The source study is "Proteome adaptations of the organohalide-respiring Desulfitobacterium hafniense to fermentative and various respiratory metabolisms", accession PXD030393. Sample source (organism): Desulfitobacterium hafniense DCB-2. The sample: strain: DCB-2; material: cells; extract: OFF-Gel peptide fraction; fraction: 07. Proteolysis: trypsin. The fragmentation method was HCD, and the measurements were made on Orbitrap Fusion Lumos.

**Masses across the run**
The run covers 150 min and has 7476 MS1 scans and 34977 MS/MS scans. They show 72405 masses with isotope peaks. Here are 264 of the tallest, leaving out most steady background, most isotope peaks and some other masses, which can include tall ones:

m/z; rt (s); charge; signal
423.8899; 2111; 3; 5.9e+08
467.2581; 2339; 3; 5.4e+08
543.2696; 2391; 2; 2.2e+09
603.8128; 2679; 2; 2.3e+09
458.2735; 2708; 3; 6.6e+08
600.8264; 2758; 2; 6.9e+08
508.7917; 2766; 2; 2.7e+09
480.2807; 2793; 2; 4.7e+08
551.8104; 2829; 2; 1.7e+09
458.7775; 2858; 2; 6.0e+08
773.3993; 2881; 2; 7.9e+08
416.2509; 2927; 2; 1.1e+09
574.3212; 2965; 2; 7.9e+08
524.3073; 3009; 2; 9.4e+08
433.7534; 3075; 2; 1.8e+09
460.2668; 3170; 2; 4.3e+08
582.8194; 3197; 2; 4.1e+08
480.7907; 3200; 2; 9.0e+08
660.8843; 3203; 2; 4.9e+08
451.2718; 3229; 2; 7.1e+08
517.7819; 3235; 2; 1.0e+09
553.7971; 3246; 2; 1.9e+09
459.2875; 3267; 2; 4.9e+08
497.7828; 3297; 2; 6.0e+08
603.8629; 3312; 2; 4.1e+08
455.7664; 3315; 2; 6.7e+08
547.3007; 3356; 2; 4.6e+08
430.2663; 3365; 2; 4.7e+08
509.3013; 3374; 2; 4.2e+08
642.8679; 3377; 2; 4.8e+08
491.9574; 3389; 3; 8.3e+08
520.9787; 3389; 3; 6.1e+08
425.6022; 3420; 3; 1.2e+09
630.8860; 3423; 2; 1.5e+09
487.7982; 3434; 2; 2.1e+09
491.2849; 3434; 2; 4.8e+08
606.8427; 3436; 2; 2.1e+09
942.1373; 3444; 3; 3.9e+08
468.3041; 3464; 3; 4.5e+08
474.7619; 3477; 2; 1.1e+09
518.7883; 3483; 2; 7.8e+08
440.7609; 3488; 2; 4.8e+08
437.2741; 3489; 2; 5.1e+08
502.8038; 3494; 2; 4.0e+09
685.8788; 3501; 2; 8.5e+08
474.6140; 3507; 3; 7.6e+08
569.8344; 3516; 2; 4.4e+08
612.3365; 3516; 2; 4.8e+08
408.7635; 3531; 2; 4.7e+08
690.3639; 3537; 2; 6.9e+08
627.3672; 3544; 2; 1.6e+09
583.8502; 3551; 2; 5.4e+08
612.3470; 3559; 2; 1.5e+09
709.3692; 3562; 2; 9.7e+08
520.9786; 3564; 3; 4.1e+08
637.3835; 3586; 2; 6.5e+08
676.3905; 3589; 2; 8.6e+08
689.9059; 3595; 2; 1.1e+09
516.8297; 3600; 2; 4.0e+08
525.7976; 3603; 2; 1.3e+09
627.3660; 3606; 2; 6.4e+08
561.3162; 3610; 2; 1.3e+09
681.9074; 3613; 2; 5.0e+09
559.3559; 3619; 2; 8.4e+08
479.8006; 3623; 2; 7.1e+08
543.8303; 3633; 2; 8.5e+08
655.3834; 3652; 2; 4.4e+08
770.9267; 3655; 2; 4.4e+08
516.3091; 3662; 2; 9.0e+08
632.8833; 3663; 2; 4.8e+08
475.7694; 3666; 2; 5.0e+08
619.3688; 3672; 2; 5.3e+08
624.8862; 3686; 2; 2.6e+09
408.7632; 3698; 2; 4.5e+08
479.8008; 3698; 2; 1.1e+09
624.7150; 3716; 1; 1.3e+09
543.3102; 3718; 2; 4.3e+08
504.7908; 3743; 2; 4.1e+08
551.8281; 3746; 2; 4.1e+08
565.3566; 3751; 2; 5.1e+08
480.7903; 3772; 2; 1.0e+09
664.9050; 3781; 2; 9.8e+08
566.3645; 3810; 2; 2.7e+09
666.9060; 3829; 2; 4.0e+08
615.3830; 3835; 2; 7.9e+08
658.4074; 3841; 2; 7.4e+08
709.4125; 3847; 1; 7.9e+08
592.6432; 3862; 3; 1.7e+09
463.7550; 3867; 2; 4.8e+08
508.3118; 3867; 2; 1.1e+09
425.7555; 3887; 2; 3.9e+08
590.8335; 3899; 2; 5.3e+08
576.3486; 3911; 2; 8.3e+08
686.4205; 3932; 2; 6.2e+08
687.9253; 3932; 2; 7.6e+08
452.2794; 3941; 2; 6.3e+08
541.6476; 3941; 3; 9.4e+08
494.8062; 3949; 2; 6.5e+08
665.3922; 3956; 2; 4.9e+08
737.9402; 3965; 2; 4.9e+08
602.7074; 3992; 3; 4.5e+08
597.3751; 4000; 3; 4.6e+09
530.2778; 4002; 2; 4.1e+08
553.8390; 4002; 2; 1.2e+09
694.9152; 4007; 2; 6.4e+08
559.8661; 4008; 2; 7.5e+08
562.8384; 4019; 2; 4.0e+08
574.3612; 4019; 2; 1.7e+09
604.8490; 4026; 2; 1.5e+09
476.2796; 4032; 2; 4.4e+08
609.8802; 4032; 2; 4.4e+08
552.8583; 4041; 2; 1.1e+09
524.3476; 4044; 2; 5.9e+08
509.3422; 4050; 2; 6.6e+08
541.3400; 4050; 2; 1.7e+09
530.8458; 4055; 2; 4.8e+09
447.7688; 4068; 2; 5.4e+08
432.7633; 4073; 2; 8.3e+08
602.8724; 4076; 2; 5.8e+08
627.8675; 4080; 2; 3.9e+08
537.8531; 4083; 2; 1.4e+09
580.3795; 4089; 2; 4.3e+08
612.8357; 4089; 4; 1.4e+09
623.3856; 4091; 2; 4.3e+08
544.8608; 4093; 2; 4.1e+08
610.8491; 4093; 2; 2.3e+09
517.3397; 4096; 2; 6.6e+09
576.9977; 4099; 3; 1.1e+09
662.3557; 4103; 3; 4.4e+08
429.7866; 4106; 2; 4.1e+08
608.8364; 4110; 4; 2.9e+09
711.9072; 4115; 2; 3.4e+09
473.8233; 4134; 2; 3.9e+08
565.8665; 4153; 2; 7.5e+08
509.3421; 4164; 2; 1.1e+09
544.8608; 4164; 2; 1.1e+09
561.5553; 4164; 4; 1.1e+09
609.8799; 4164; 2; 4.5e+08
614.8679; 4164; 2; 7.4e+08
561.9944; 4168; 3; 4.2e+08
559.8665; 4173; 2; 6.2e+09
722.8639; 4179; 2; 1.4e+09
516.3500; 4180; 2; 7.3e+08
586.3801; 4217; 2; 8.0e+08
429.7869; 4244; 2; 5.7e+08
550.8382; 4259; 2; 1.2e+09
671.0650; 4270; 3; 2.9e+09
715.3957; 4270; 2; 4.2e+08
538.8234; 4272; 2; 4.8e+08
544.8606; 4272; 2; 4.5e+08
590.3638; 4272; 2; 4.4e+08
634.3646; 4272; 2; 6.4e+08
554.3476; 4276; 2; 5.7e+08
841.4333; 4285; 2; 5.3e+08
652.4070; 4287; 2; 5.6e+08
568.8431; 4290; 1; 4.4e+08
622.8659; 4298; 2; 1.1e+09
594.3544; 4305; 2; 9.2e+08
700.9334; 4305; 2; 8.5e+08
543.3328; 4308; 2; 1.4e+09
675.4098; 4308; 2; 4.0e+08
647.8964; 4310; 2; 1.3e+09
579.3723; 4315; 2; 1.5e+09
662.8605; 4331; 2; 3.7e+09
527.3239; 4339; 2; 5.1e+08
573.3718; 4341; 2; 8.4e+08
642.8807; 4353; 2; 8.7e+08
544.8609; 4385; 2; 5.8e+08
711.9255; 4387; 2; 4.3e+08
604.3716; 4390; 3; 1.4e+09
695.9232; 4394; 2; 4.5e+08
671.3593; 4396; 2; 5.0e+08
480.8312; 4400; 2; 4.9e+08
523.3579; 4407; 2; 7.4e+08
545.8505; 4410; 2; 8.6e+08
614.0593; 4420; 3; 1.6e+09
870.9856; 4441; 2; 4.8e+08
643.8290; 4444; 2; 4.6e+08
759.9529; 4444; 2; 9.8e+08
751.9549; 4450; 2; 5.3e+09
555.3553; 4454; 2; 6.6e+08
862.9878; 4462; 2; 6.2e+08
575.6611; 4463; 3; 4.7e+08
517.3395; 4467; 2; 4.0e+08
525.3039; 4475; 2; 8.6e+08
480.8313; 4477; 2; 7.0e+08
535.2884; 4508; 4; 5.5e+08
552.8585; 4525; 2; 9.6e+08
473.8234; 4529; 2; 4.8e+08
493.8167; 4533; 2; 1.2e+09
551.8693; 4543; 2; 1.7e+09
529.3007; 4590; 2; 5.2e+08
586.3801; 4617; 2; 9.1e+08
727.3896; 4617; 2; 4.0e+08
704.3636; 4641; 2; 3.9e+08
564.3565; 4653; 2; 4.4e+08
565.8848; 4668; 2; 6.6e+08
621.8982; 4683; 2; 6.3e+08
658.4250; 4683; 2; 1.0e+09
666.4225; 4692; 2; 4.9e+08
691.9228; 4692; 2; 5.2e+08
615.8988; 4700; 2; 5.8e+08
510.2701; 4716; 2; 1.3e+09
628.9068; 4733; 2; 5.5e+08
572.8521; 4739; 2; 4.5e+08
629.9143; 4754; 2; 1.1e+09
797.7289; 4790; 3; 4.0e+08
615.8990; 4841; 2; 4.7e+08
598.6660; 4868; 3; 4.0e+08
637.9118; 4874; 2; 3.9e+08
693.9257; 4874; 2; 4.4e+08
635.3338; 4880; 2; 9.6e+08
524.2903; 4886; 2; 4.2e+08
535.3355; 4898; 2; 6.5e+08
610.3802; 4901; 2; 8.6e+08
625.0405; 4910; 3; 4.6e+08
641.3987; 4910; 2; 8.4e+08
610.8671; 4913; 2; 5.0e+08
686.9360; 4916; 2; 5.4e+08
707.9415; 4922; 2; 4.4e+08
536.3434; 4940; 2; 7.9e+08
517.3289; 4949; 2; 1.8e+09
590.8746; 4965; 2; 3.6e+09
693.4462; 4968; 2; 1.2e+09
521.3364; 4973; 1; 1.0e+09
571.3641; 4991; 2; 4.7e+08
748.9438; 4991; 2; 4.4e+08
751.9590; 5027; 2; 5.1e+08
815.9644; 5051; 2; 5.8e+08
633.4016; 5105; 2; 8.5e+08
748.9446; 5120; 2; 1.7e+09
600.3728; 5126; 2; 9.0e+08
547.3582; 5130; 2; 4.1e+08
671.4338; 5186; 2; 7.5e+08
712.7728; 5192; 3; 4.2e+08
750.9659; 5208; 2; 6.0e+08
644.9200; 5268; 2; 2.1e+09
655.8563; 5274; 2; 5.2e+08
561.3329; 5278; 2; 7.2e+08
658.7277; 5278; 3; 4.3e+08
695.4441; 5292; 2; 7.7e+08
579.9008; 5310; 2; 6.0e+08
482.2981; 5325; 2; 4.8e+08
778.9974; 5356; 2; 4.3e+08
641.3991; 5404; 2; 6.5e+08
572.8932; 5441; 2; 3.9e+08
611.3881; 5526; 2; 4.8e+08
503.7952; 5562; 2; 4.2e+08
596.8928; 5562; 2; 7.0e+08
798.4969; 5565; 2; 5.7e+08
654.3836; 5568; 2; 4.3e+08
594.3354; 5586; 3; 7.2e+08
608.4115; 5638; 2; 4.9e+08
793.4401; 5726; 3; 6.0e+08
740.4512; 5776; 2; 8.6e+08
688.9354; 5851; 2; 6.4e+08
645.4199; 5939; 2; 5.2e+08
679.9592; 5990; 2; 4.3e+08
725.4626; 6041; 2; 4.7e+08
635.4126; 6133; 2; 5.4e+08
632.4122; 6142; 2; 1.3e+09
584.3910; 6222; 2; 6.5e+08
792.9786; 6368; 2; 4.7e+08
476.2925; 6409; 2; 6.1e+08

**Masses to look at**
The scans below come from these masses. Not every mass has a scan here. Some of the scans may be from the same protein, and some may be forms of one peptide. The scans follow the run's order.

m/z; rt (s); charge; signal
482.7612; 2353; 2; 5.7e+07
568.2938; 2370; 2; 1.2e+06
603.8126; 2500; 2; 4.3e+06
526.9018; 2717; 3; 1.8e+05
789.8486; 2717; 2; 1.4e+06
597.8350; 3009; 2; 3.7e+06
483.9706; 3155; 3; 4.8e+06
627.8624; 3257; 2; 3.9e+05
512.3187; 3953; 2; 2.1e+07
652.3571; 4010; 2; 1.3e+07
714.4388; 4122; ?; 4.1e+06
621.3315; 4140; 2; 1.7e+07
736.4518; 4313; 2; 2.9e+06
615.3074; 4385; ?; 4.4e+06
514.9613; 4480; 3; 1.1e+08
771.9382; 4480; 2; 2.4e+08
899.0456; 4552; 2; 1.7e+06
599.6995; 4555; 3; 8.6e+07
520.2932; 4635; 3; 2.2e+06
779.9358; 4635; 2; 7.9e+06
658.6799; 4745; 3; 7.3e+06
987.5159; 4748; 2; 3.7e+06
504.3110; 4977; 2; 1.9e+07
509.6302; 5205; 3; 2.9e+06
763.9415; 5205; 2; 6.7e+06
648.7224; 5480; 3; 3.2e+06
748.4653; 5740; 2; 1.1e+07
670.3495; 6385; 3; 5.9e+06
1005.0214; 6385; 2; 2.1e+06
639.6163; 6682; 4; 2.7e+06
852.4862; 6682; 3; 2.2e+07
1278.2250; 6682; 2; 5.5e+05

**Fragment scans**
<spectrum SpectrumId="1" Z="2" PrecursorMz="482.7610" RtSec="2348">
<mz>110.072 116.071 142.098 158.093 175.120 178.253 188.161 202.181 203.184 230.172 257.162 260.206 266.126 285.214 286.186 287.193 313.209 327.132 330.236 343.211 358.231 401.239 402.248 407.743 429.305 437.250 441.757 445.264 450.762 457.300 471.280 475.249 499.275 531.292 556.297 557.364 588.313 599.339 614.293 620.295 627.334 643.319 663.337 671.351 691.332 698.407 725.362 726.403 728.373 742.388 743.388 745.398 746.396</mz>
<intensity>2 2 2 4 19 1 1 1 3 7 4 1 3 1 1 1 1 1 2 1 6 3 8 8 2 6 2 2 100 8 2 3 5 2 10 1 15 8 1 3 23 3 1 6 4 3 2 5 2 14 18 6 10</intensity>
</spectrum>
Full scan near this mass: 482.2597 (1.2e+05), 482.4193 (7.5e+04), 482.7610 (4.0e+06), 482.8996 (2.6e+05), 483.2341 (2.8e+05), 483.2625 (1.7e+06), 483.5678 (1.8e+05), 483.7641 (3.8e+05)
Peptide call: (+229.16)-M(+15.99)GEGAVR
Chance of being right: 0.99
Assignments: 158.093 y1-NH3 | 175.120 y1 | 230.172 cleaved tag | 257.162 y2-NH3 | 402.248 y4 | 450.762 precursor-CH4SO 2+ | 499.275 b3-CH4SO | 531.292 y5 | 556.297 b4-CH4SO | 588.313 y6 | 620.295 b4 | 627.334 b5-CH4SO | 663.337 a5 | 691.332 b5 | 726.403 b6-CH4SO

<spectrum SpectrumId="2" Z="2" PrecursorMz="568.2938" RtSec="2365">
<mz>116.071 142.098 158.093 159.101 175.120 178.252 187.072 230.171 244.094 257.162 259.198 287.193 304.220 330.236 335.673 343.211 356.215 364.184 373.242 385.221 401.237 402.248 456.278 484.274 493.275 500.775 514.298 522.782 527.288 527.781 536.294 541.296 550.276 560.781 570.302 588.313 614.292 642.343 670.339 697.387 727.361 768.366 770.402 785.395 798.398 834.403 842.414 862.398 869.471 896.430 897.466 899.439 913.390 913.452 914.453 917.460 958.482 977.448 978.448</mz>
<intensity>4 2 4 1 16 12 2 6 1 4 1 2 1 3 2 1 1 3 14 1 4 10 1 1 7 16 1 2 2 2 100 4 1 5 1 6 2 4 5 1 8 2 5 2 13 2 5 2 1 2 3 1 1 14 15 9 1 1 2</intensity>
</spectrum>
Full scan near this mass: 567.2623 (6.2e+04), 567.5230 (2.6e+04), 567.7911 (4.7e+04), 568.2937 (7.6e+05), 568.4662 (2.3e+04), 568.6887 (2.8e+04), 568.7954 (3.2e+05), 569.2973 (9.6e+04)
Compared with scan 1, this peptide measures about 171.07 Da heavier. Recurring here: that scan's y1, y4 and y6. Moved by the same mass: scan 1's b5 to 862.398 (b7 here).
Peptide call: (+229.16)-GNM(+15.99)GEGAVR
Chance of being right: 0.99
Assignments: 158.093 y1-NH3 | 175.120 y1 | 230.171 cleaved tag | 257.162 y2-NH3 | 259.198 a1 | 287.193 b1 | 373.242 a2 | 385.221 y4-NH3 | 401.237 b2 | 402.248 y4 | 484.274 b3-CH4SO | 536.294 precursor-CH4SO 2+ | 541.296 b4-CH4SO | 570.302 y6-H2O | 588.313 y6 | 670.339 b5-CH4SO | 727.361 b6-CH4SO | 785.395 y8-CH4SO | 798.398 b7-CH4SO | 834.403 a7 | 862.398 b7 | 897.466 b8-CH4SO

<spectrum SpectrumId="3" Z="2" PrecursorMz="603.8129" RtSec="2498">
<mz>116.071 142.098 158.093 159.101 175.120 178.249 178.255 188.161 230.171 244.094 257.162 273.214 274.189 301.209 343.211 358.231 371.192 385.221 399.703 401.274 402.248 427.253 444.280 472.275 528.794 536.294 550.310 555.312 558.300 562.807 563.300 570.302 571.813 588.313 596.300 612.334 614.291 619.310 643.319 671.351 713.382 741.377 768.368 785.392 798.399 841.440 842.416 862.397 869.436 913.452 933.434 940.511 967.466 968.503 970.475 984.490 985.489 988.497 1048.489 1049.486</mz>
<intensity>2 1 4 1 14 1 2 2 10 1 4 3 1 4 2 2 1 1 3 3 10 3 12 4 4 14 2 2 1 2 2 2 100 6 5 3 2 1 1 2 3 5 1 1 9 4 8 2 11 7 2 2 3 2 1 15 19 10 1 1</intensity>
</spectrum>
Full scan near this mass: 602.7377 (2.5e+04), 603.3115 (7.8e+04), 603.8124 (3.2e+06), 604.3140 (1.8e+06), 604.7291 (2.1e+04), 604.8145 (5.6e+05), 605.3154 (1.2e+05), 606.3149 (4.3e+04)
Relative to scan 2, this peptide measures about 71.04 Da heavier. Shared peaks include scan 2's y1, y4 and y6. Moved by the same mass: scan 2's b1 to 358.231 (b2 here), b2 to 472.275 (b3 here), b7 to 933.434 (b8 here).
Peptide call: (+229.16)-AGNM(+15.99)GEGAVR
Chance of being right: 0.99
Assignments: 158.093 y1-NH3 | 175.120 y1 | 230.171 cleaved tag | 244.094 int. GEG | 257.162 y2-NH3 | 273.214 a1 | 274.189 y2 | 301.209 b1 | 358.231 b2 | 385.221 y4-NH3 | 402.248 y4 | 444.280 a3 | 472.275 b3 | 555.312 b4-CH4SO | 570.302 y6-H2O | 571.813 precursor-CH4SO 2+ | 588.313 y6 | 612.334 b5-CH4SO | 619.310 b4 | 671.351 y7-CH4SO | 741.377 b6-CH4SO | 785.392 y8-CH4SO | 798.399 b7-CH4SO | 842.416 y9-CH4SO | 862.397 b7 | 869.436 b8-CH4SO | 933.434 b8 | 968.503 b9-CH4SO

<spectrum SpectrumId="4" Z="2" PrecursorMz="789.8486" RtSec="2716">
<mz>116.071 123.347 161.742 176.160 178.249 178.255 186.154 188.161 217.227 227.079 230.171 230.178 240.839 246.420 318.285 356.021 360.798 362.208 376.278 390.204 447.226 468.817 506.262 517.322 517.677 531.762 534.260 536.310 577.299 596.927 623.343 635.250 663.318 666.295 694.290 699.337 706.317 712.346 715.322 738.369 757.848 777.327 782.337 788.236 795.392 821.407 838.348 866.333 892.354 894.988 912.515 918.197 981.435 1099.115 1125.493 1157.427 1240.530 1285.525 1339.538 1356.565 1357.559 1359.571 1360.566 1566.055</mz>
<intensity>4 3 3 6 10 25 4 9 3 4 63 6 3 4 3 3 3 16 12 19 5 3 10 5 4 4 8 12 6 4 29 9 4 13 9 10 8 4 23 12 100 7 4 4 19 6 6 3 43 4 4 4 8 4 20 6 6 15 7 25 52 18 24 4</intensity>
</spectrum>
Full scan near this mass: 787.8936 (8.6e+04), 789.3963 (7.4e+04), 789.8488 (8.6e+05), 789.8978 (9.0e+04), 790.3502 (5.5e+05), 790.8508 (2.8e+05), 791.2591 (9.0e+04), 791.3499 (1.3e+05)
Peptide call: (+229.16)-C(+57.02)GSC(+57.02)M(+15.99)DSC(+57.02)K(+229.16)
Chance of being right: 0.99
Assignments: 230.171 cleaved tag | 362.208 a1 | 376.278 y1 | 390.204 b1 | 447.226 b2 | 506.262 a3 | 534.260 b3 | 536.310 y2 | 623.343 y3 | 666.295 a4 | 694.290 b4 | 738.369 y4 | 757.848 precursor-CH4SO 2+ | 777.327 b5-CH4SO | 821.407 y5-CH4SO | 892.354 b6-CH4SO | 981.435 y6-CH4SO | 1125.493 y8-CH4SO

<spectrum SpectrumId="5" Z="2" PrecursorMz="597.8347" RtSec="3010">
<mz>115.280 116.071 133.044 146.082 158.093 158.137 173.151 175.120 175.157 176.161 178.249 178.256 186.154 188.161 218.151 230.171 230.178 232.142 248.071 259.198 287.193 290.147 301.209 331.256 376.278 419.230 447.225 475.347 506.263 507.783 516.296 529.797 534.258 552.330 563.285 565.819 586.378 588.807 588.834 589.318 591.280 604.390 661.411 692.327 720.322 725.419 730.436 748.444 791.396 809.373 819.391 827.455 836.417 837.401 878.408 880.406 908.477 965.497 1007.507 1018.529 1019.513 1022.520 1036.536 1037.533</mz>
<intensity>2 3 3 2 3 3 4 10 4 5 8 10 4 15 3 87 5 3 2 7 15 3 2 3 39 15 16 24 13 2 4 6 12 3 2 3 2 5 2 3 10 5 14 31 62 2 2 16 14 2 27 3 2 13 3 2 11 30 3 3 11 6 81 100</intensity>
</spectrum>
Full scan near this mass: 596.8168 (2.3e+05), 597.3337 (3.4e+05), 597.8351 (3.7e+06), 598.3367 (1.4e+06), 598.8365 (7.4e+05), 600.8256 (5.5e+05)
Peptide call: (+229.16)-GC(+57.02)SGEVK(+229.16)
Chance of being right: 0.99
Assignments: 133.044 imm. C(cam) | 230.171 cleaved tag | 259.198 a1 | 287.193 b1 | 376.278 y1 | 419.230 a2 | 447.225 b2 | 475.347 y2 | 506.263 a3 | 534.258 b3 | 563.285 a4 | 586.378 y3-H2O | 588.834 precursor-H2O 2+ | 589.318 precursor-NH3 2+ | 591.280 b4 | 604.390 y3 | 661.411 y4 | 692.327 a5 | 720.322 b5 | 730.436 y5-H2O | 748.444 y5 | 791.396 a6 | 819.391 b6 | 908.477 y6

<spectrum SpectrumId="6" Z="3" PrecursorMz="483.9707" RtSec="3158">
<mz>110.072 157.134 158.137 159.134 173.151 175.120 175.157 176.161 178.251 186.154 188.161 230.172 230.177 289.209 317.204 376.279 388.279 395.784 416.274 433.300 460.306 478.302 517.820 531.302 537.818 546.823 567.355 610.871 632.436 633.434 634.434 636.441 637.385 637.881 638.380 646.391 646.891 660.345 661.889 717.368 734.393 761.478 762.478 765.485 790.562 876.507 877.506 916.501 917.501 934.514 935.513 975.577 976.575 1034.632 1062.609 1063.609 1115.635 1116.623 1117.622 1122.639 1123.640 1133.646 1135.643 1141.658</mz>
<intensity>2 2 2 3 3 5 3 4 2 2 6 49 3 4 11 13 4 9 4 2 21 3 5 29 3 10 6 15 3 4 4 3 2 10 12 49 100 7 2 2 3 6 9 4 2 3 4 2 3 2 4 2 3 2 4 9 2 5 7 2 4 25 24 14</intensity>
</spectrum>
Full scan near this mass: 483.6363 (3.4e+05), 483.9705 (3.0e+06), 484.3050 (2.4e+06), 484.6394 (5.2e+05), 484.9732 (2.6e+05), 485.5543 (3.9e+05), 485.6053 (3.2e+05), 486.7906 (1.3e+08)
Peptide call: (+229.16)-SVDEGK(+229.16)K(+229.16)
Chance of being right: 0.99
Assignments: 230.172 cleaved tag | 289.209 a1 | 317.204 b1 | 376.279 y1 | 388.279 a2 | 395.784 y3 2+ | 416.274 b2 | 460.306 y4 2+ | 517.820 y5 2+ | 531.302 b3 | 537.818 b6 2+ | 567.355 y6 2+ | 660.345 b4 | 717.368 b5 | 790.562 y3 | 1034.632 y5

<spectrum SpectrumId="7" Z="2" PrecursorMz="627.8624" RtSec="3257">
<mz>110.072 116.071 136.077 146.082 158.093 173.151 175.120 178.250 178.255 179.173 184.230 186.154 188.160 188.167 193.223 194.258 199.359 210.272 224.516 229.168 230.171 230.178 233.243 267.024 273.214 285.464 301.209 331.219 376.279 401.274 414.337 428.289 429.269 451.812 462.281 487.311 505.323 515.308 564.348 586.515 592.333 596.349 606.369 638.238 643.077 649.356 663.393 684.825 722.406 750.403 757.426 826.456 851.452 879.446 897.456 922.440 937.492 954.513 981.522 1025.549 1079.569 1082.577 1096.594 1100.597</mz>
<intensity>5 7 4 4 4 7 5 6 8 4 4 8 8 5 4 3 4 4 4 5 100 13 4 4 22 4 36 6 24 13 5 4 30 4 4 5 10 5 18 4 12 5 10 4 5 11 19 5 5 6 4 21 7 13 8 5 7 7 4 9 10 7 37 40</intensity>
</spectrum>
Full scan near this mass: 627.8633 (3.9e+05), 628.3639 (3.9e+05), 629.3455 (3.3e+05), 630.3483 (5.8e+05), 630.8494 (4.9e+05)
Peptide call: (+229.16)-AQYGTEK(+229.16)
Chance of being right: 0.99
Assignments: 136.077 imm. Y | 230.171 cleaved tag | 273.214 a1 | 301.209 b1 | 376.279 y1 | 401.274 a2 | 429.269 b2 | 487.311 y2-H2O | 505.323 y2 | 592.333 b3 | 606.369 y3 | 649.356 b4 | 663.393 y4 | 722.406 a5 | 750.403 b5 | 826.456 y5 | 851.452 a6 | 879.446 b6 | 937.492 y6-NH3 | 954.513 y6

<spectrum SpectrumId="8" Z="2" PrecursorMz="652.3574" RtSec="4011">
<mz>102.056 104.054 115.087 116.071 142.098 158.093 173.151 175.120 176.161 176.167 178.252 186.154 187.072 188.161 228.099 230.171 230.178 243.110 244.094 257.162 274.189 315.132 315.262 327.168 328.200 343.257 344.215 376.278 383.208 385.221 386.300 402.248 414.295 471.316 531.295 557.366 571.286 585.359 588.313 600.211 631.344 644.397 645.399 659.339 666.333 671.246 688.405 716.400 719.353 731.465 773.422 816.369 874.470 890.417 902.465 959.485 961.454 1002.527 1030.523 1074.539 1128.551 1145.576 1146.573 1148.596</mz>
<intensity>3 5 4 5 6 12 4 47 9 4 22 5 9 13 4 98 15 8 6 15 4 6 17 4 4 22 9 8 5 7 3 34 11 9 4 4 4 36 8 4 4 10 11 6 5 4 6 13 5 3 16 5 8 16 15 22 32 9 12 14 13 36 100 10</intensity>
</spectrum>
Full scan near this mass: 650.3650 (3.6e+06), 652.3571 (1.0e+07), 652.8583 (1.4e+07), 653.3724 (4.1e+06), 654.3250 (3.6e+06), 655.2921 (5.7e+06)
Against scan 3, this peptide measures about 97.09 Da heavier. Shared peaks include scan 3's y1, y2, y4 and y6. Shifted by that mass: that scan's b4 to 716.400 (b5 here), b7 to 959.485 (b8 here), b8 to 1030.523 (b9 here).
Peptide call: (+229.16)-LAGNMGEGAVR
Chance of being right: 0.99
Assignments: 102.056 imm. E | 104.054 imm. M | 158.093 y1-NH3 | 175.120 y1 | 187.072 int. GE | 230.171 cleaved tag | 243.110 int. AGN | 244.094 int. GEG | 257.162 y2-NH3 | 274.189 y2 | 315.132 int. GEGA | 315.262 a1 | 328.200 y3-NH3 | 343.257 b1 | 385.221 y4-NH3 | 386.300 a2 | 402.248 y4 | 414.295 b2 | 471.316 b3 | 531.295 y5 | 557.366 a4 | 571.286 y6-NH3 | 585.359 b4 | 588.313 y6 | 688.405 a5 | 716.400 b5 | 719.353 y7 | 773.422 b6 | 816.369 y8-NH3 | 874.470 a7 | 890.417 y9 | 902.465 b7 | 959.485 b8 | 961.454 y10 | 1002.527 a9 | 1030.523 b9

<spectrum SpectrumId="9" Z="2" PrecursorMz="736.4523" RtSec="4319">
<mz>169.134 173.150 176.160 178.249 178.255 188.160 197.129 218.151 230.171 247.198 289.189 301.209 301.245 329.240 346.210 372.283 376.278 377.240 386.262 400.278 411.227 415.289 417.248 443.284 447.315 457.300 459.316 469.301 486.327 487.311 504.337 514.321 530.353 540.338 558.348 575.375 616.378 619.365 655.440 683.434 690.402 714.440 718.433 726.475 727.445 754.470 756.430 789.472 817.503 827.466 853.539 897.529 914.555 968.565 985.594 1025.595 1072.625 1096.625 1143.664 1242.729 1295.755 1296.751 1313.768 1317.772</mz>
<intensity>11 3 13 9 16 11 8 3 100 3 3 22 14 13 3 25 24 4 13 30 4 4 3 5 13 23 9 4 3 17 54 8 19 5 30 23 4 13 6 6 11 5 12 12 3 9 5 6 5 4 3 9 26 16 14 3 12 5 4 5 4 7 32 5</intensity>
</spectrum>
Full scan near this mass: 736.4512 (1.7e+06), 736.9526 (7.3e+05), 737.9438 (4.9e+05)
Peptide call: (+229.16)-VGTPVVDGAK(+229.16)A
Chance of being right: 0.98
Assignments: 230.171 cleaved tag | 301.245 a1 | 329.240 b1 | 386.262 b2 | 411.227 int. PVVD | 447.315 y2 | 459.316 a3 | 469.301 b3-H2O | 486.327 int. GAK(+229.16) | 487.311 b3 | 558.348 y4-NH3 | 575.375 y4 | 655.440 a5 | 683.434 b5 | 690.402 y5 | 727.445 precursor-H2O 2+ | 789.472 y6 | 897.529 b7 | 968.565 y8-NH3 | 985.594 y8 | 1025.595 b9 | 1143.664 y10

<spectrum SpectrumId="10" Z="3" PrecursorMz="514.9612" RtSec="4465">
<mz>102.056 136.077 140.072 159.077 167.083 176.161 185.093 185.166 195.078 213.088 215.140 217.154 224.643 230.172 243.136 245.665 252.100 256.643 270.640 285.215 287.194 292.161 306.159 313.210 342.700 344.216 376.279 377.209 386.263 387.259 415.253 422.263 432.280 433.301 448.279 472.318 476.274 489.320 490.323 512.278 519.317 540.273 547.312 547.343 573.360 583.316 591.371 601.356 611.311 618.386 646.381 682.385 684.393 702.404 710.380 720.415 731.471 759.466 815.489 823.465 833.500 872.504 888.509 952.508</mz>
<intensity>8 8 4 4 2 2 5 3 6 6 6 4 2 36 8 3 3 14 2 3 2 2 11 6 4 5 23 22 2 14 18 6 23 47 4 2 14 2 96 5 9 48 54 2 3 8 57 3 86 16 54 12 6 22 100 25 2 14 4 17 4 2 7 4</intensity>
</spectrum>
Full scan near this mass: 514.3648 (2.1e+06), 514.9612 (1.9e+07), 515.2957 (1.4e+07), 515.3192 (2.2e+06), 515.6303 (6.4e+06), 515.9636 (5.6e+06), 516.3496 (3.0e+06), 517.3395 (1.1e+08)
Peptide call: (+229.16)-M(+15.99)YAVIETGGK(+229.16)
Chance of being right: 0.99
Assignments: 102.056 imm. E | 136.077 imm. Y | 159.077 int. TG | 215.140 int. IE-CO | 217.154 y2 2+ | 230.172 cleaved tag | 243.136 int. IE | 245.665 y3 2+ | 376.279 y1 | 377.209 b1 | 433.301 y2 | 476.274 b2-CH4SO | 490.323 y3 | 512.278 a2 | 540.273 b2 | 547.312 b3-CH4SO | 573.360 y4-H2O | 583.316 a3 | 591.371 y4 | 611.311 b3 | 646.381 b4-CH4SO | 682.385 a4 | 702.404 y5-H2O | 710.380 b4 | 720.415 y5 | 759.466 b5-CH4SO | 815.489 y6-H2O | 823.465 b5 | 833.500 y6 | 888.509 b6-CH4SO | 952.508 b6

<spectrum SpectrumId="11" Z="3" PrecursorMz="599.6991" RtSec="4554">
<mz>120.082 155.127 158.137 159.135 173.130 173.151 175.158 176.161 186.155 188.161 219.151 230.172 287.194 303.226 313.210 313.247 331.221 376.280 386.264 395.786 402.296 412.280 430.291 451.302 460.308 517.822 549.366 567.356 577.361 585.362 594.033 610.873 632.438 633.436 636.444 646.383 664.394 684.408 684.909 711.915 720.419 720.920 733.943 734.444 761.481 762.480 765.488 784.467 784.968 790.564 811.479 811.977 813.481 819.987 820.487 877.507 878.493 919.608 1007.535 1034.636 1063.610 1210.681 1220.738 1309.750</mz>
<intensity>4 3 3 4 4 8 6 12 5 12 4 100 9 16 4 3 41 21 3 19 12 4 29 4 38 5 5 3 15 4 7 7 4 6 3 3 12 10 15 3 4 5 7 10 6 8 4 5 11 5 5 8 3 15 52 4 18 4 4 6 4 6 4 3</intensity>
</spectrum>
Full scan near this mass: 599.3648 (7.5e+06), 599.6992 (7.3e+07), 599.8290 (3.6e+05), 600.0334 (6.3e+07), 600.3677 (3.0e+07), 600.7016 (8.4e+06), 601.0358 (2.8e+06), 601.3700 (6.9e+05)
Against scan 6, the neutral mass is about 347.19 Da heavier. Recurring here: scan 6's y1, y3, y3 2+, y4 2+, y5, y5 2+ and y6 2+. Shifted by that mass: that scan's b1 to 664.394 (b4 here), b3 to 878.493 (b6 here), b4 to 1007.535 (b7 here).
Peptide call: (+229.16)-TVFSVDEGK(+229.16)K(+229.16)
Chance of being right: 0.99
Assignments: 120.082 imm. F | 230.172 cleaved tag | 303.226 a1 | 331.221 b1 | 376.280 y1 | 395.786 y3 2+ | 402.296 a2 | 412.280 b2-H2O | 430.291 b2 | 451.302 y4-H2O 2+ | 460.308 y4 2+ | 517.822 y5 2+ | 549.366 a3 | 567.356 y6 2+ | 577.361 b3 | 610.873 y7 2+ | 646.383 b4-H2O | 664.394 b4 | 684.408 y8 2+ | 684.909 y8 2+ isotope | 733.943 y9 2+ | 734.444 y9 2+ isotope | 790.564 y3 | 878.493 b6 | 919.608 y4 | 1007.535 b7 | 1034.636 y5 | 1220.738 y7

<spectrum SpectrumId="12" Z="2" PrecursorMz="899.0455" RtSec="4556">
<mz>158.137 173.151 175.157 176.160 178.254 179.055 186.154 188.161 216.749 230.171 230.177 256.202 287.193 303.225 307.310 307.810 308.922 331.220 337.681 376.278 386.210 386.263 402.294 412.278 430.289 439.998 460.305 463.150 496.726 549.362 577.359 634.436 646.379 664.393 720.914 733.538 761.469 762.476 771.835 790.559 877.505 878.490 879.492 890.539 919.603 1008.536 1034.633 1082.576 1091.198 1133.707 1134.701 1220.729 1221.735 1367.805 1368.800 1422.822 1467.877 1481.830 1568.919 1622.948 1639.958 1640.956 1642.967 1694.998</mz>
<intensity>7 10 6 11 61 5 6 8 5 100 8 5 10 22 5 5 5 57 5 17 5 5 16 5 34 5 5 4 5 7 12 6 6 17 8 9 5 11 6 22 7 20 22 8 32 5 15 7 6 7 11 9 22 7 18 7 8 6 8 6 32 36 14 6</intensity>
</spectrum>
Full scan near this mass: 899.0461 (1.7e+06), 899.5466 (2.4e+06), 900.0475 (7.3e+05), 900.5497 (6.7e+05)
The same neutral mass as scan 11, in a different charge state and at about the same time. Recurring here: that scan's b3, b4, b6, y1, y3, y4, y5 and y7.
Peptide call: (+229.16)-TVFSVDEGK(+229.16)K(+229.16)
Chance of being right: 0.99
Assignments: 230.171 cleaved tag | 303.225 a1 | 331.220 b1 | 376.278 y1 | 402.294 a2 | 412.278 b2-H2O | 430.289 b2 | 549.362 a3 | 577.359 b3 | 646.379 b4-H2O | 664.393 b4 | 733.538 y2 | 790.559 y3 | 878.490 b6 | 879.492 b6 isotope | 890.539 precursor-NH3 2+ | 919.603 y4 | 1034.633 y5 | 1133.707 y6 | 1220.729 y7 | 1367.805 y8

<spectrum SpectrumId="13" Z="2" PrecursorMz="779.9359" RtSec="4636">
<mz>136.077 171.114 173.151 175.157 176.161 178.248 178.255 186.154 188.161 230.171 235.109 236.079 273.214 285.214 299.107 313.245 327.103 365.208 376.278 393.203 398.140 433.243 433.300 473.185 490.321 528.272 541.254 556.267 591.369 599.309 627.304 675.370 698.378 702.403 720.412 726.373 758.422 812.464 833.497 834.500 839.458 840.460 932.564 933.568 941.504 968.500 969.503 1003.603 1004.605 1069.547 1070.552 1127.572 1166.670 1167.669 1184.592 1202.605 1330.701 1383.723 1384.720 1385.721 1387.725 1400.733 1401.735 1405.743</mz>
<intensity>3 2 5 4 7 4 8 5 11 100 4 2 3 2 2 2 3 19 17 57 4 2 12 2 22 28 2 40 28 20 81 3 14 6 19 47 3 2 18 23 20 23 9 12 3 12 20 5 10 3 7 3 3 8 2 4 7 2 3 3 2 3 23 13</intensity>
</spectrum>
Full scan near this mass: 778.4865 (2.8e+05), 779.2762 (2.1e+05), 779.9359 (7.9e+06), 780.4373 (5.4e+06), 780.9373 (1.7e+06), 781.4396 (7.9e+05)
Compared with scan 10, the neutral mass is about 16.00 Da heavier. The peaks in common include that scan's y1, y2, y3, y4, y5 and y6. Moved by the same mass: scan 10's b1 to 393.203, b2 to 556.267, b3 to 627.304, b4 to 726.373, b5 to 839.458.
Peptide call: (+229.16)-M(+31.99)YAVIETGGK(+229.16)
Chance of being right: 0.90
Assignments: 136.077 imm. Y | 171.114 int. AV | 230.171 cleaved tag | 235.109 int. YA | 365.208 a1 | 376.278 y1 | 393.203 b1 | 433.300 y2 | 490.321 y3 | 528.272 a2 | 556.267 b2 | 591.369 y4 | 599.309 a3 | 627.304 b3 | 698.378 a4 | 702.403 y5-H2O | 720.412 y5 | 726.373 b4 | 833.497 y6 | 839.458 b5 | 932.564 y7 | 968.500 b6 | 1003.603 y8 | 1069.547 b7 | 1166.670 y9

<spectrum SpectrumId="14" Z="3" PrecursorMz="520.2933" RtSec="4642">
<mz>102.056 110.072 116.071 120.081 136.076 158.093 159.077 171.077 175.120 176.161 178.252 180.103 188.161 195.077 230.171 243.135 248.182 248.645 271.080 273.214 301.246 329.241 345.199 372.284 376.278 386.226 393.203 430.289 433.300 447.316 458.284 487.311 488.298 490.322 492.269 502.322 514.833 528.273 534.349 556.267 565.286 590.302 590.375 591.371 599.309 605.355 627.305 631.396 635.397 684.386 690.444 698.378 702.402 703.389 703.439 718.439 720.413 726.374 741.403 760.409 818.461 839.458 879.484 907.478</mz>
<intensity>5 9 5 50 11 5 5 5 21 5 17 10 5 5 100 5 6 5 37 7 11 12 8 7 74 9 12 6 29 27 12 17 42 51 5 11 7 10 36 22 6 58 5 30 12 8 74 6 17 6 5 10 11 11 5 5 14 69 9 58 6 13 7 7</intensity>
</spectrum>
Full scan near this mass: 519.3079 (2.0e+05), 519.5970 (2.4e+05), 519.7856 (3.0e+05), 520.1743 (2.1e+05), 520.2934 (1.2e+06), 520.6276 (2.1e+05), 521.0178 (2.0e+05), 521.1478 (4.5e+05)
Same neutral mass as scan 13, at another charge and at about the same time. Shared peaks include scan 13's b3, b4, b5, y1, y2, y3, y4 and y5.
Peptide call: (+229.16)-M(+31.99)YAVIETGGK(+229.16)
Chance of being right: 0.90
Assignments: 102.056 imm. E | 136.076 imm. Y | 230.171 cleaved tag | 376.278 y1 | 393.203 b1 | 433.300 y2 | 490.322 y3 | 528.273 a2 | 556.267 b2 | 591.371 y4 | 599.309 a3 | 627.305 b3 | 698.378 a4 | 702.402 y5-H2O | 703.389 y5-NH3 | 720.413 y5 | 726.374 b4 | 839.458 b5

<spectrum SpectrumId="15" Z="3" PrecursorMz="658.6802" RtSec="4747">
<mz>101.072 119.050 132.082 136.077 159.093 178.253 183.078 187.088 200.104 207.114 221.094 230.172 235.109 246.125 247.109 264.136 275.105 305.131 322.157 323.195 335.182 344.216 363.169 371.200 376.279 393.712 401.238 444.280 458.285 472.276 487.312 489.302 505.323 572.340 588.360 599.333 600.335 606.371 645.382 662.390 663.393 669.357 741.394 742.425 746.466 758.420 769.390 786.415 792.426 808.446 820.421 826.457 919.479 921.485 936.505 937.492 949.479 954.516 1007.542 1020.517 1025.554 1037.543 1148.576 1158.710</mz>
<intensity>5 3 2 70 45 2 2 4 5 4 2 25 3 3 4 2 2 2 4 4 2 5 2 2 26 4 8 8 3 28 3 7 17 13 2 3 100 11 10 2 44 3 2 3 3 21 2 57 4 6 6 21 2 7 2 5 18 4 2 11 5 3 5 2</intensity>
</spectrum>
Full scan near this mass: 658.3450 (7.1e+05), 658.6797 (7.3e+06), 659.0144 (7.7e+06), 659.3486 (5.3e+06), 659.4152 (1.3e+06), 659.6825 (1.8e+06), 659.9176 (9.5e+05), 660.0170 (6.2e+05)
Relative to scan 7, the neutral mass is about 719.31 Da heavier. Shared peaks include scan 7's y1, y2, y3, y4, y5 and y6. Shifted by that mass: scan 7's b1 to 1020.517 (b7 here), b2 to 1148.576 (b8 here).
Peptide call: (+229.16)-NGAQWYAQYGTEK(+229.16)
Chance of being right: 0.99
Assignments: 101.072 imm. Q | 136.077 imm. Y | 159.093 imm. W | 200.104 int. AQ | 207.114 int. YA-CO | 221.094 int. YG | 230.172 cleaved tag | 235.109 int. YA | 323.195 y4-H2O 2+ | 344.216 b1 | 363.169 int. YAQ | 376.279 y1 | 401.238 b2 | 444.280 a3 | 472.276 b3 | 487.312 y2-H2O | 505.323 y2 | 572.340 a4 | 588.360 y3-H2O | 600.335 b4 | 606.371 y3 | 645.382 y4-H2O | 663.393 y4 | 758.420 a5 | 769.390 b5-NH3 | 786.415 b5 | 808.446 y5-H2O | 826.457 y5 | 921.485 a6 | 936.505 y6-H2O | 937.492 y6-NH3 | 949.479 b6 | 954.516 y6 | 1007.542 y7-H2O | 1020.517 b7 | 1025.554 y7 | 1148.576 b8

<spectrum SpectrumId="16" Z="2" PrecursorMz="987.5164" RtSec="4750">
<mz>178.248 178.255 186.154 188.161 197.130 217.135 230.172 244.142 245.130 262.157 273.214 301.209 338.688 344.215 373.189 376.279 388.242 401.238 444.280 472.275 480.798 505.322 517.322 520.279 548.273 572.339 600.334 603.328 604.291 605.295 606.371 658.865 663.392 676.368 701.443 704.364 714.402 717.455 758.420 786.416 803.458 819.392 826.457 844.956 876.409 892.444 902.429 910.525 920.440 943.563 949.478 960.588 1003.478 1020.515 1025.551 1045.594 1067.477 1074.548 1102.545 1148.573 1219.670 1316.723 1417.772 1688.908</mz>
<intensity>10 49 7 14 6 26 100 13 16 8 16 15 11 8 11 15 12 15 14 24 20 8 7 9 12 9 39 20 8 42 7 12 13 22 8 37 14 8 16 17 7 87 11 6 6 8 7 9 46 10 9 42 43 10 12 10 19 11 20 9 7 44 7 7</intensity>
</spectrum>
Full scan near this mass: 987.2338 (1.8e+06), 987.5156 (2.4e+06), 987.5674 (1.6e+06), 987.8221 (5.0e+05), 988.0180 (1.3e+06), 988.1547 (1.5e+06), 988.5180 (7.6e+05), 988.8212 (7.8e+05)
The same neutral mass as scan 15, in a different charge state and at about the same time. Recurring here: that scan's b7, b8, y1, y2, y3, y4, y5 and y7.
Peptide call: (+229.16)-NGAQWYAQYGTEK(+229.16)
Chance of being right: 0.99
Assignments: 230.172 cleaved tag | 344.215 b1 | 376.279 y1 | 401.238 b2 | 444.280 a3 | 472.275 b3 | 505.322 y2 | 572.339 a4 | 600.334 b4 | 606.371 y3 | 663.392 y4 | 758.420 a5 | 786.416 b5 | 826.457 y5 | 949.478 b6 | 1020.515 b7 | 1025.551 y7 | 1148.573 b8

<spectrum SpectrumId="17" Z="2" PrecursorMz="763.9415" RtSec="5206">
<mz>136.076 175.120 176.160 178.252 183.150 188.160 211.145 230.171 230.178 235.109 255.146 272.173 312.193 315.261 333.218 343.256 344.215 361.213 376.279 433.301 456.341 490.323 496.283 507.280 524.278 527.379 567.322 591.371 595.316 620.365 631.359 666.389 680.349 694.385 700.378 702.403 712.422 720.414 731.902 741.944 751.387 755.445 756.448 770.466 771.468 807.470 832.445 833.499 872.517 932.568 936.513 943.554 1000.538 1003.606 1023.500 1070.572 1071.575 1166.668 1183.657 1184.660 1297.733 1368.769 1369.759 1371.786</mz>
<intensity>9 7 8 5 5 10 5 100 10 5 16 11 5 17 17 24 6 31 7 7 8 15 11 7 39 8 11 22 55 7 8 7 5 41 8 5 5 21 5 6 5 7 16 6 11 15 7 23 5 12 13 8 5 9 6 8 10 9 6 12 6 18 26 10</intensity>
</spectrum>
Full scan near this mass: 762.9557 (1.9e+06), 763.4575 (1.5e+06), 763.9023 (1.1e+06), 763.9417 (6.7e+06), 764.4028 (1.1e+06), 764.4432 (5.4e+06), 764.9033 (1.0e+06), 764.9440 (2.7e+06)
Compared with scan 10, the neutral mass is about 15.99 Da lighter. Shared peaks include that scan's y1, y2, y3, y4, y5 and y6. Shifted by that mass: that scan's b1 to 361.213, b2 to 524.278, b3 to 595.316, b4 to 694.385, b5 to 807.470.
Peptide call: (+229.16)-MYAVIETGGK(+229.16)
Chance of being right: 0.99
Assignments: 136.076 imm. Y | 230.171 cleaved tag | 235.109 int. YA | 333.218 a1 | 361.213 b1 | 376.279 y1 | 433.301 y2 | 490.323 y3 | 496.283 a2 | 524.278 b2 | 567.322 a3 | 591.371 y4 | 595.316 b3 | 666.389 a4 | 694.385 b4 | 702.403 y5-H2O | 720.414 y5 | 807.470 b5 | 833.499 y6 | 932.568 y7 | 936.513 b6 | 1003.606 y8 | 1166.668 y9

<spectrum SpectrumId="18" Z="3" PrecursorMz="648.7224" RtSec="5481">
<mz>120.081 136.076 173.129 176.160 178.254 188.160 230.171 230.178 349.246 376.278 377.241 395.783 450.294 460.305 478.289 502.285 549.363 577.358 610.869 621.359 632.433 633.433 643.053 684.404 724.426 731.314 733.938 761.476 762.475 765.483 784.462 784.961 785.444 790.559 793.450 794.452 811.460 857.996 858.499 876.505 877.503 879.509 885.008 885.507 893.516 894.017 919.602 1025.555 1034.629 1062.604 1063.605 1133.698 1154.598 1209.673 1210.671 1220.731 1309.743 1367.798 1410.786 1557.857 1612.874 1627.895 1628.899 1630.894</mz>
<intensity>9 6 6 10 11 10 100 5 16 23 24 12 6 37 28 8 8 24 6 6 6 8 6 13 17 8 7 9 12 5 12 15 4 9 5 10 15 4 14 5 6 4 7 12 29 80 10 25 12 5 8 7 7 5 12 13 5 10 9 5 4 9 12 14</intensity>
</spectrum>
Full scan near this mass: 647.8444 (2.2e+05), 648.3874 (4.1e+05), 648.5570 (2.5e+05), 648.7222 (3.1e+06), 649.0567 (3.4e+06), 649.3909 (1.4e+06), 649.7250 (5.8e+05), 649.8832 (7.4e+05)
Compared with scan 12, this peptide measures about 147.07 Da heavier. The peaks in common include scan 12's y1, y3, y4, y5, y6, y7 and y8. Shifted by that mass: that scan's b1 to 478.289 (b2 here), b2 to 577.358 (b3 here), b3 to 724.426 (b4 here), b4 to 811.460 (b5 here), b6 to 1025.555 (b7 here).
Peptide call: (+229.16)-FTVFSVDEGK(+229.16)K(+229.16)
Chance of being right: 0.99
Assignments: 120.081 imm. F | 230.171 cleaved tag | 349.246 a1 | 376.278 y1 | 377.241 b1 | 395.783 y3 2+ | 450.294 a2 | 460.305 y4 2+ | 478.289 b2 | 549.363 a3 | 577.358 b3 | 610.869 y7 2+ | 684.404 y8 2+ | 724.426 b4 | 733.938 y9 2+ | 784.462 y10 2+ | 784.961 y10 2+ isotope | 790.559 y3 | 793.450 b5-H2O | 811.460 b5 | 919.602 y4 | 1025.555 b7 | 1034.629 y5 | 1133.698 y6 | 1154.598 b8 | 1220.731 y7 | 1367.798 y8

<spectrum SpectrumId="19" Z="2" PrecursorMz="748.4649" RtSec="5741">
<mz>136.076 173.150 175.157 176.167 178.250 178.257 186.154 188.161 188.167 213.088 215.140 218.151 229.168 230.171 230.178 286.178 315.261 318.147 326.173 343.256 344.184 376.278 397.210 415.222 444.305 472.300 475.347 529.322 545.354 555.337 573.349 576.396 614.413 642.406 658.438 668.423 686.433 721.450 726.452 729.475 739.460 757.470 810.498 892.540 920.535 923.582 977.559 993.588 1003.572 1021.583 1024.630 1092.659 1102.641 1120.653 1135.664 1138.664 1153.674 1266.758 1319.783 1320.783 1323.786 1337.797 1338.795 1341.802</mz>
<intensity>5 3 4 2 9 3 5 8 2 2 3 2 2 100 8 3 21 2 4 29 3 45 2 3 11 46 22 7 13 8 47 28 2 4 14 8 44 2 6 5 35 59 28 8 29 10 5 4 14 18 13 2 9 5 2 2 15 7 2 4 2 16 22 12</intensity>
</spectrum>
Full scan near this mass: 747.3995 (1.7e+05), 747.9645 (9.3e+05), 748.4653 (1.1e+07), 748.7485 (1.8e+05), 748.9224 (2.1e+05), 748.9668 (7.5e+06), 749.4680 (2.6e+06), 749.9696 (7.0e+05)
Peptide call: (+229.16)-LETLAYTVK(+229.16)
Chance of being right: 0.99
Assignments: 136.076 imm. Y | 215.140 int. TL | 230.171 cleaved tag | 286.178 int. TLA | 315.261 a1 | 326.173 int. ETL-H2O | 343.256 b1 | 344.184 int. ETL | 376.278 y1 | 415.222 int. ETLA | 444.305 a2 | 472.300 b2 | 475.347 y2 | 545.354 a3 | 555.337 b3-H2O | 573.349 b3 | 576.396 y3 | 658.438 a4 | 668.423 b4-H2O | 686.433 b4 | 721.450 y4-H2O | 729.475 a5 | 739.460 y4 | 757.470 b5 | 810.498 y5 | 892.540 a6 | 920.535 b6 | 923.582 y6 | 993.588 a7 | 1003.572 b7-H2O | 1021.583 b7 | 1024.630 y7 | 1092.659 a8 | 1102.641 b8-H2O | 1120.653 b8 | 1135.664 y8-H2O | 1153.674 y8

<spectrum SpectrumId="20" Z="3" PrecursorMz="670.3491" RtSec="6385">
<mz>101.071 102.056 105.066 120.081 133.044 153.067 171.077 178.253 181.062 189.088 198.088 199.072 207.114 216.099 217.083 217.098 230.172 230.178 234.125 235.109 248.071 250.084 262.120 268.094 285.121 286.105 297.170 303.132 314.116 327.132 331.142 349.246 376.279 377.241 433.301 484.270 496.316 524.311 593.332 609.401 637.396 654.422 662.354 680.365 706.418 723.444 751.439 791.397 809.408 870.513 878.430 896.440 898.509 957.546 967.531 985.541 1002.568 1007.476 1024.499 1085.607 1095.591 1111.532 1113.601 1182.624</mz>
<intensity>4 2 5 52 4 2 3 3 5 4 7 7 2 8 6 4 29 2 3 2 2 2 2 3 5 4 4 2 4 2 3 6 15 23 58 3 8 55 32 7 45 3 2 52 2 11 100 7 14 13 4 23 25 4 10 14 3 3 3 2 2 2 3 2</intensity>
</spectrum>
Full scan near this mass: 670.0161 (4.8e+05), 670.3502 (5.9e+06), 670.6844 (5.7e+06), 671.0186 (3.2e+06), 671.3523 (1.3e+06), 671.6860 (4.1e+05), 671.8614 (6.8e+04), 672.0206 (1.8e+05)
Peptide call: (+229.16)-FFLNFSQSESC(+57.02)GK(+229.16)
Chance of being right: 0.99
Assignments: 101.071 imm. Q | 102.056 imm. E | 120.081 imm. F | 133.044 imm. C(cam) | 189.088 int. SE-CO | 198.088 int. SQ-H2O | 199.072 int. SE-H2O | 207.114 int. FS-CO | 216.099 int. SQ | 217.083 int. SE | 217.098 int. FS-H2O | 230.172 cleaved tag | 234.125 int. NF-CO | 235.109 int. FS | 248.071 int. SC(+57.02) | 262.120 int. NF | 285.121 int. SQS-H2O | 297.170 y3 2+ | 303.132 int. SQS | 349.246 a1 | 376.279 y1 | 377.241 b1 | 433.301 y2 | 496.316 a2 | 524.311 b2 | 593.332 y3 | 609.401 a3 | 637.396 b3 | 662.354 y4-H2O | 680.365 y4 | 723.444 a4 | 751.439 b4 | 791.397 y5-H2O | 809.408 y5 | 870.513 a5 | 878.430 y6-H2O | 896.440 y6 | 898.509 b5 | 957.546 a6 | 967.531 b6-H2O | 985.541 b6 | 1007.476 y7-NH3 | 1024.499 y7 | 1085.607 a7 | 1095.591 b7-H2O | 1111.532 y8 | 1113.601 b7 | 1182.624 b8-H2O

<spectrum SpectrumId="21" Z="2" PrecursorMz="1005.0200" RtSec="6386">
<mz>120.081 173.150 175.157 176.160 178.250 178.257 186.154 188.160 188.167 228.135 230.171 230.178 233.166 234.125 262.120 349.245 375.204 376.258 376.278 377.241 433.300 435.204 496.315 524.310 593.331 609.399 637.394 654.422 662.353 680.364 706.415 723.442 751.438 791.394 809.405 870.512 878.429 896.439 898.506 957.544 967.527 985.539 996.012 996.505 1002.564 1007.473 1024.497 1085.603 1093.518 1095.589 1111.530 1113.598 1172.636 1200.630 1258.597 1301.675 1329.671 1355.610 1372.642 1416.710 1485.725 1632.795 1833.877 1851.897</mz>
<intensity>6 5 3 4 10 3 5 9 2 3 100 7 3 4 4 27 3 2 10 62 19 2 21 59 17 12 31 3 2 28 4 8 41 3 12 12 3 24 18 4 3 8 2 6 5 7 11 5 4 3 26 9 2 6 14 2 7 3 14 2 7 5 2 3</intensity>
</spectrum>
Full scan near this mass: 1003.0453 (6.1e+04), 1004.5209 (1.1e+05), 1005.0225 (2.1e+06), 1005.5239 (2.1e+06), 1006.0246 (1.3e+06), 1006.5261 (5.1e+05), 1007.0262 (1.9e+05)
The same neutral mass as scan 20, in a different charge state and at about the same time. Recurring here: that scan's y1, y2, y3, y4, y5, y6, y7 and y8.
Peptide call: (+229.16)-FFLNFSQSESC(+57.02)GK(+229.16)
Chance of being right: 0.99
Assignments: 120.081 imm. F | 228.135 int. LN | 230.171 cleaved tag | 234.125 int. NF-CO | 262.120 int. NF | 349.245 a1 | 375.204 int. FLN | 376.278 y1 | 377.241 b1 | 433.300 y2 | 496.315 a2 | 524.310 b2 | 593.331 y3 | 609.399 a3 | 637.394 b3 | 662.353 y4-H2O | 680.364 y4 | 723.442 a4 | 751.438 b4 | 791.394 y5-H2O | 809.405 y5 | 870.512 a5 | 878.429 y6-H2O | 896.439 y6 | 898.506 b5 | 957.544 a6 | 967.527 b6-H2O | 985.539 b6 | 996.012 precursor-H2O 2+ | 996.505 precursor-NH3 2+ | 1007.473 y7-NH3 | 1024.497 y7 | 1085.603 a7 | 1093.518 y8-H2O | 1095.589 b7-H2O | 1111.530 y8 | 1113.598 b7 | 1172.636 a8 | 1200.630 b8 | 1258.597 y9 | 1301.675 a9 | 1329.671 b9 | 1355.610 y10-NH3 | 1372.642 y10 | 1416.710 b10 | 1485.725 y11 | 1632.795 y12

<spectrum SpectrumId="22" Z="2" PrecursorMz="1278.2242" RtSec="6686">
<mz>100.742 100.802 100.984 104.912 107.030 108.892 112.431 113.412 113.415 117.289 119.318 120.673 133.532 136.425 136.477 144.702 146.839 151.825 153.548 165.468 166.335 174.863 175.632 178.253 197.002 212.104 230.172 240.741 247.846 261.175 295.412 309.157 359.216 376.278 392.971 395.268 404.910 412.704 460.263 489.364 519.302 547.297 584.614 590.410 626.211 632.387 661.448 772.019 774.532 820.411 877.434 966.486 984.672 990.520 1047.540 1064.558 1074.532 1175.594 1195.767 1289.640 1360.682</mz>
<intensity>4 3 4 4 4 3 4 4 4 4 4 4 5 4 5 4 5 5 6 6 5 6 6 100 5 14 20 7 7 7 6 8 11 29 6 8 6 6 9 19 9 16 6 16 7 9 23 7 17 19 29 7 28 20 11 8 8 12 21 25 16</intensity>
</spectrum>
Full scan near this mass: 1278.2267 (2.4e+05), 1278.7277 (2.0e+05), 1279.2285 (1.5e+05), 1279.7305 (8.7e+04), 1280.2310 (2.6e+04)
Peptide call: (+229.16)-ETSLC(+57.02)GLGQNAPNPILATLK(+229.16)
Chance of being right: 0.99
Assignments: 212.104 int. PN | 230.172 cleaved tag | 309.157 int. PNP | 359.216 b1 | 376.278 y1 | 395.268 int. PILA | 460.263 b2 | 489.364 y2 | 519.302 a3 | 547.297 b3 | 590.410 y3 | 661.448 y4 | 774.532 y5 | 820.411 b5 | 877.434 b6 | 984.672 y7 | 990.520 b7 | 1047.540 b8 | 1175.594 b9 | 1195.767 y9 | 1289.640 b10 | 1360.682 b11

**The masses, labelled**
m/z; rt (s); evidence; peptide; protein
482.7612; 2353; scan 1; (+229.16)-M(+15.99)GEGAVR; Dinitrogenase iron-molybdenum cofactor biosynthesis protein (B8G0M1)
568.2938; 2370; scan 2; (+229.16)-GNM(+15.99)GEGAVR; Dinitrogenase iron-molybdenum cofactor biosynthesis protein (B8G0M1)
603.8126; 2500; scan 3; (+229.16)-AGNM(+15.99)GEGAVR; Dinitrogenase iron-molybdenum cofactor biosynthesis protein (B8G0M1)
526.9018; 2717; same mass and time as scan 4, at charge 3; (+229.16)-C(+57.02)GSC(+57.02)M(+15.99)DSC(+57.02)K(+229.16); NADH dehydrogenase (Quinone) (B8FNS8)
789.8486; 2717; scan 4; (+229.16)-C(+57.02)GSC(+57.02)M(+15.99)DSC(+57.02)K(+229.16); NADH dehydrogenase (Quinone) (B8FNS8)
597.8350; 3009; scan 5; (+229.16)-GC(+57.02)SGEVK(+229.16); Dinitrogenase iron-molybdenum cofactor biosynthesis protein (B8G0M1)
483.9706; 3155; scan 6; (+229.16)-SVDEGK(+229.16)K(+229.16); Dinitrogenase iron-molybdenum cofactor biosynthesis protein (B8G0M1)
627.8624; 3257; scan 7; (+229.16)-AQYGTEK(+229.16); NADH dehydrogenase (Quinone) (B8FNS8)
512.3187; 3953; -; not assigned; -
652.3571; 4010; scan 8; (+229.16)-LAGNMGEGAVR; Dinitrogenase iron-molybdenum cofactor biosynthesis protein (B8G0M1)
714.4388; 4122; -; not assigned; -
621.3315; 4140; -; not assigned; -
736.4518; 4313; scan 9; (+229.16)-VGTPVVDGAK(+229.16)A; rplU
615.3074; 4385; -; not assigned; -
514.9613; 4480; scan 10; (+229.16)-M(+15.99)YAVIETGGK(+229.16); rplU
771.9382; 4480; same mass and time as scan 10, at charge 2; (+229.16)-M(+15.99)YAVIETGGK(+229.16); rplU
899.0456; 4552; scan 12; (+229.16)-TVFSVDEGK(+229.16)K(+229.16); Dinitrogenase iron-molybdenum cofactor biosynthesis protein (B8G0M1)
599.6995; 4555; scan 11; (+229.16)-TVFSVDEGK(+229.16)K(+229.16); Dinitrogenase iron-molybdenum cofactor biosynthesis protein (B8G0M1)
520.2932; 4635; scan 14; (+229.16)-M(+31.99)YAVIETGGK(+229.16); rplU
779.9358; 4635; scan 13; (+229.16)-M(+31.99)YAVIETGGK(+229.16); rplU
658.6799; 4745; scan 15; (+229.16)-NGAQWYAQYGTEK(+229.16); NADH dehydrogenase (Quinone) (B8FNS8)
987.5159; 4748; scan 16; (+229.16)-NGAQWYAQYGTEK(+229.16); NADH dehydrogenase (Quinone) (B8FNS8)
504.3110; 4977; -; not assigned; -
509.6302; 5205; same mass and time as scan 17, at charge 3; (+229.16)-MYAVIETGGK(+229.16); rplU
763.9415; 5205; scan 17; (+229.16)-MYAVIETGGK(+229.16); rplU
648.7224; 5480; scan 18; (+229.16)-FTVFSVDEGK(+229.16)K(+229.16); Dinitrogenase iron-molybdenum cofactor biosynthesis protein (B8G0M1)
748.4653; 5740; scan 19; (+229.16)-LETLAYTVK(+229.16); NADH dehydrogenase (Quinone) (B8FNS8)
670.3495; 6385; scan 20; (+229.16)-FFLNFSQSESC(+57.02)GK(+229.16); NADH dehydrogenase (Quinone) (B8FNS8)
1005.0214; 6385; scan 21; (+229.16)-FFLNFSQSESC(+57.02)GK(+229.16); NADH dehydrogenase (Quinone) (B8FNS8)
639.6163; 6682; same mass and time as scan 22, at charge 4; (+229.16)-ETSLC(+57.02)GLGQNAPNPILATLK(+229.16); NADH dehydrogenase (Quinone) (B8FNS8)
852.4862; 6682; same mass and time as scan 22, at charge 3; (+229.16)-ETSLC(+57.02)GLGQNAPNPILATLK(+229.16); NADH dehydrogenase (Quinone) (B8FNS8)
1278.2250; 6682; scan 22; (+229.16)-ETSLC(+57.02)GLGQNAPNPILATLK(+229.16); NADH dehydrogenase (Quinone) (B8FNS8)

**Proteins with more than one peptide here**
- Scans 1, 2, 3, 5, 6, 8, 11, 12 and 18: 8 peptides of Dinitrogenase iron-molybdenum cofactor biosynthesis protein (Dhaf_0222, B8G0M1). These scans cover residues 22-32, 65-75 and 87-93 of its 120 residues.
- Scans 4, 7, 15, 16, 19, 20, 21 and 22: 6 peptides of NADH dehydrogenase (Quinone) (Dhaf_1397, B8FNS8). These scans cover residues 335-347, 445-457, 488-516 and 582-590 of its 597 residues.
- Scans 9, 10, 13, 14 and 17: 2 peptides of Large ribosomal subunit protein bL21 (rplU, B8FUS3). These scans cover residues 1-10 and 49-59 of its 103 residues.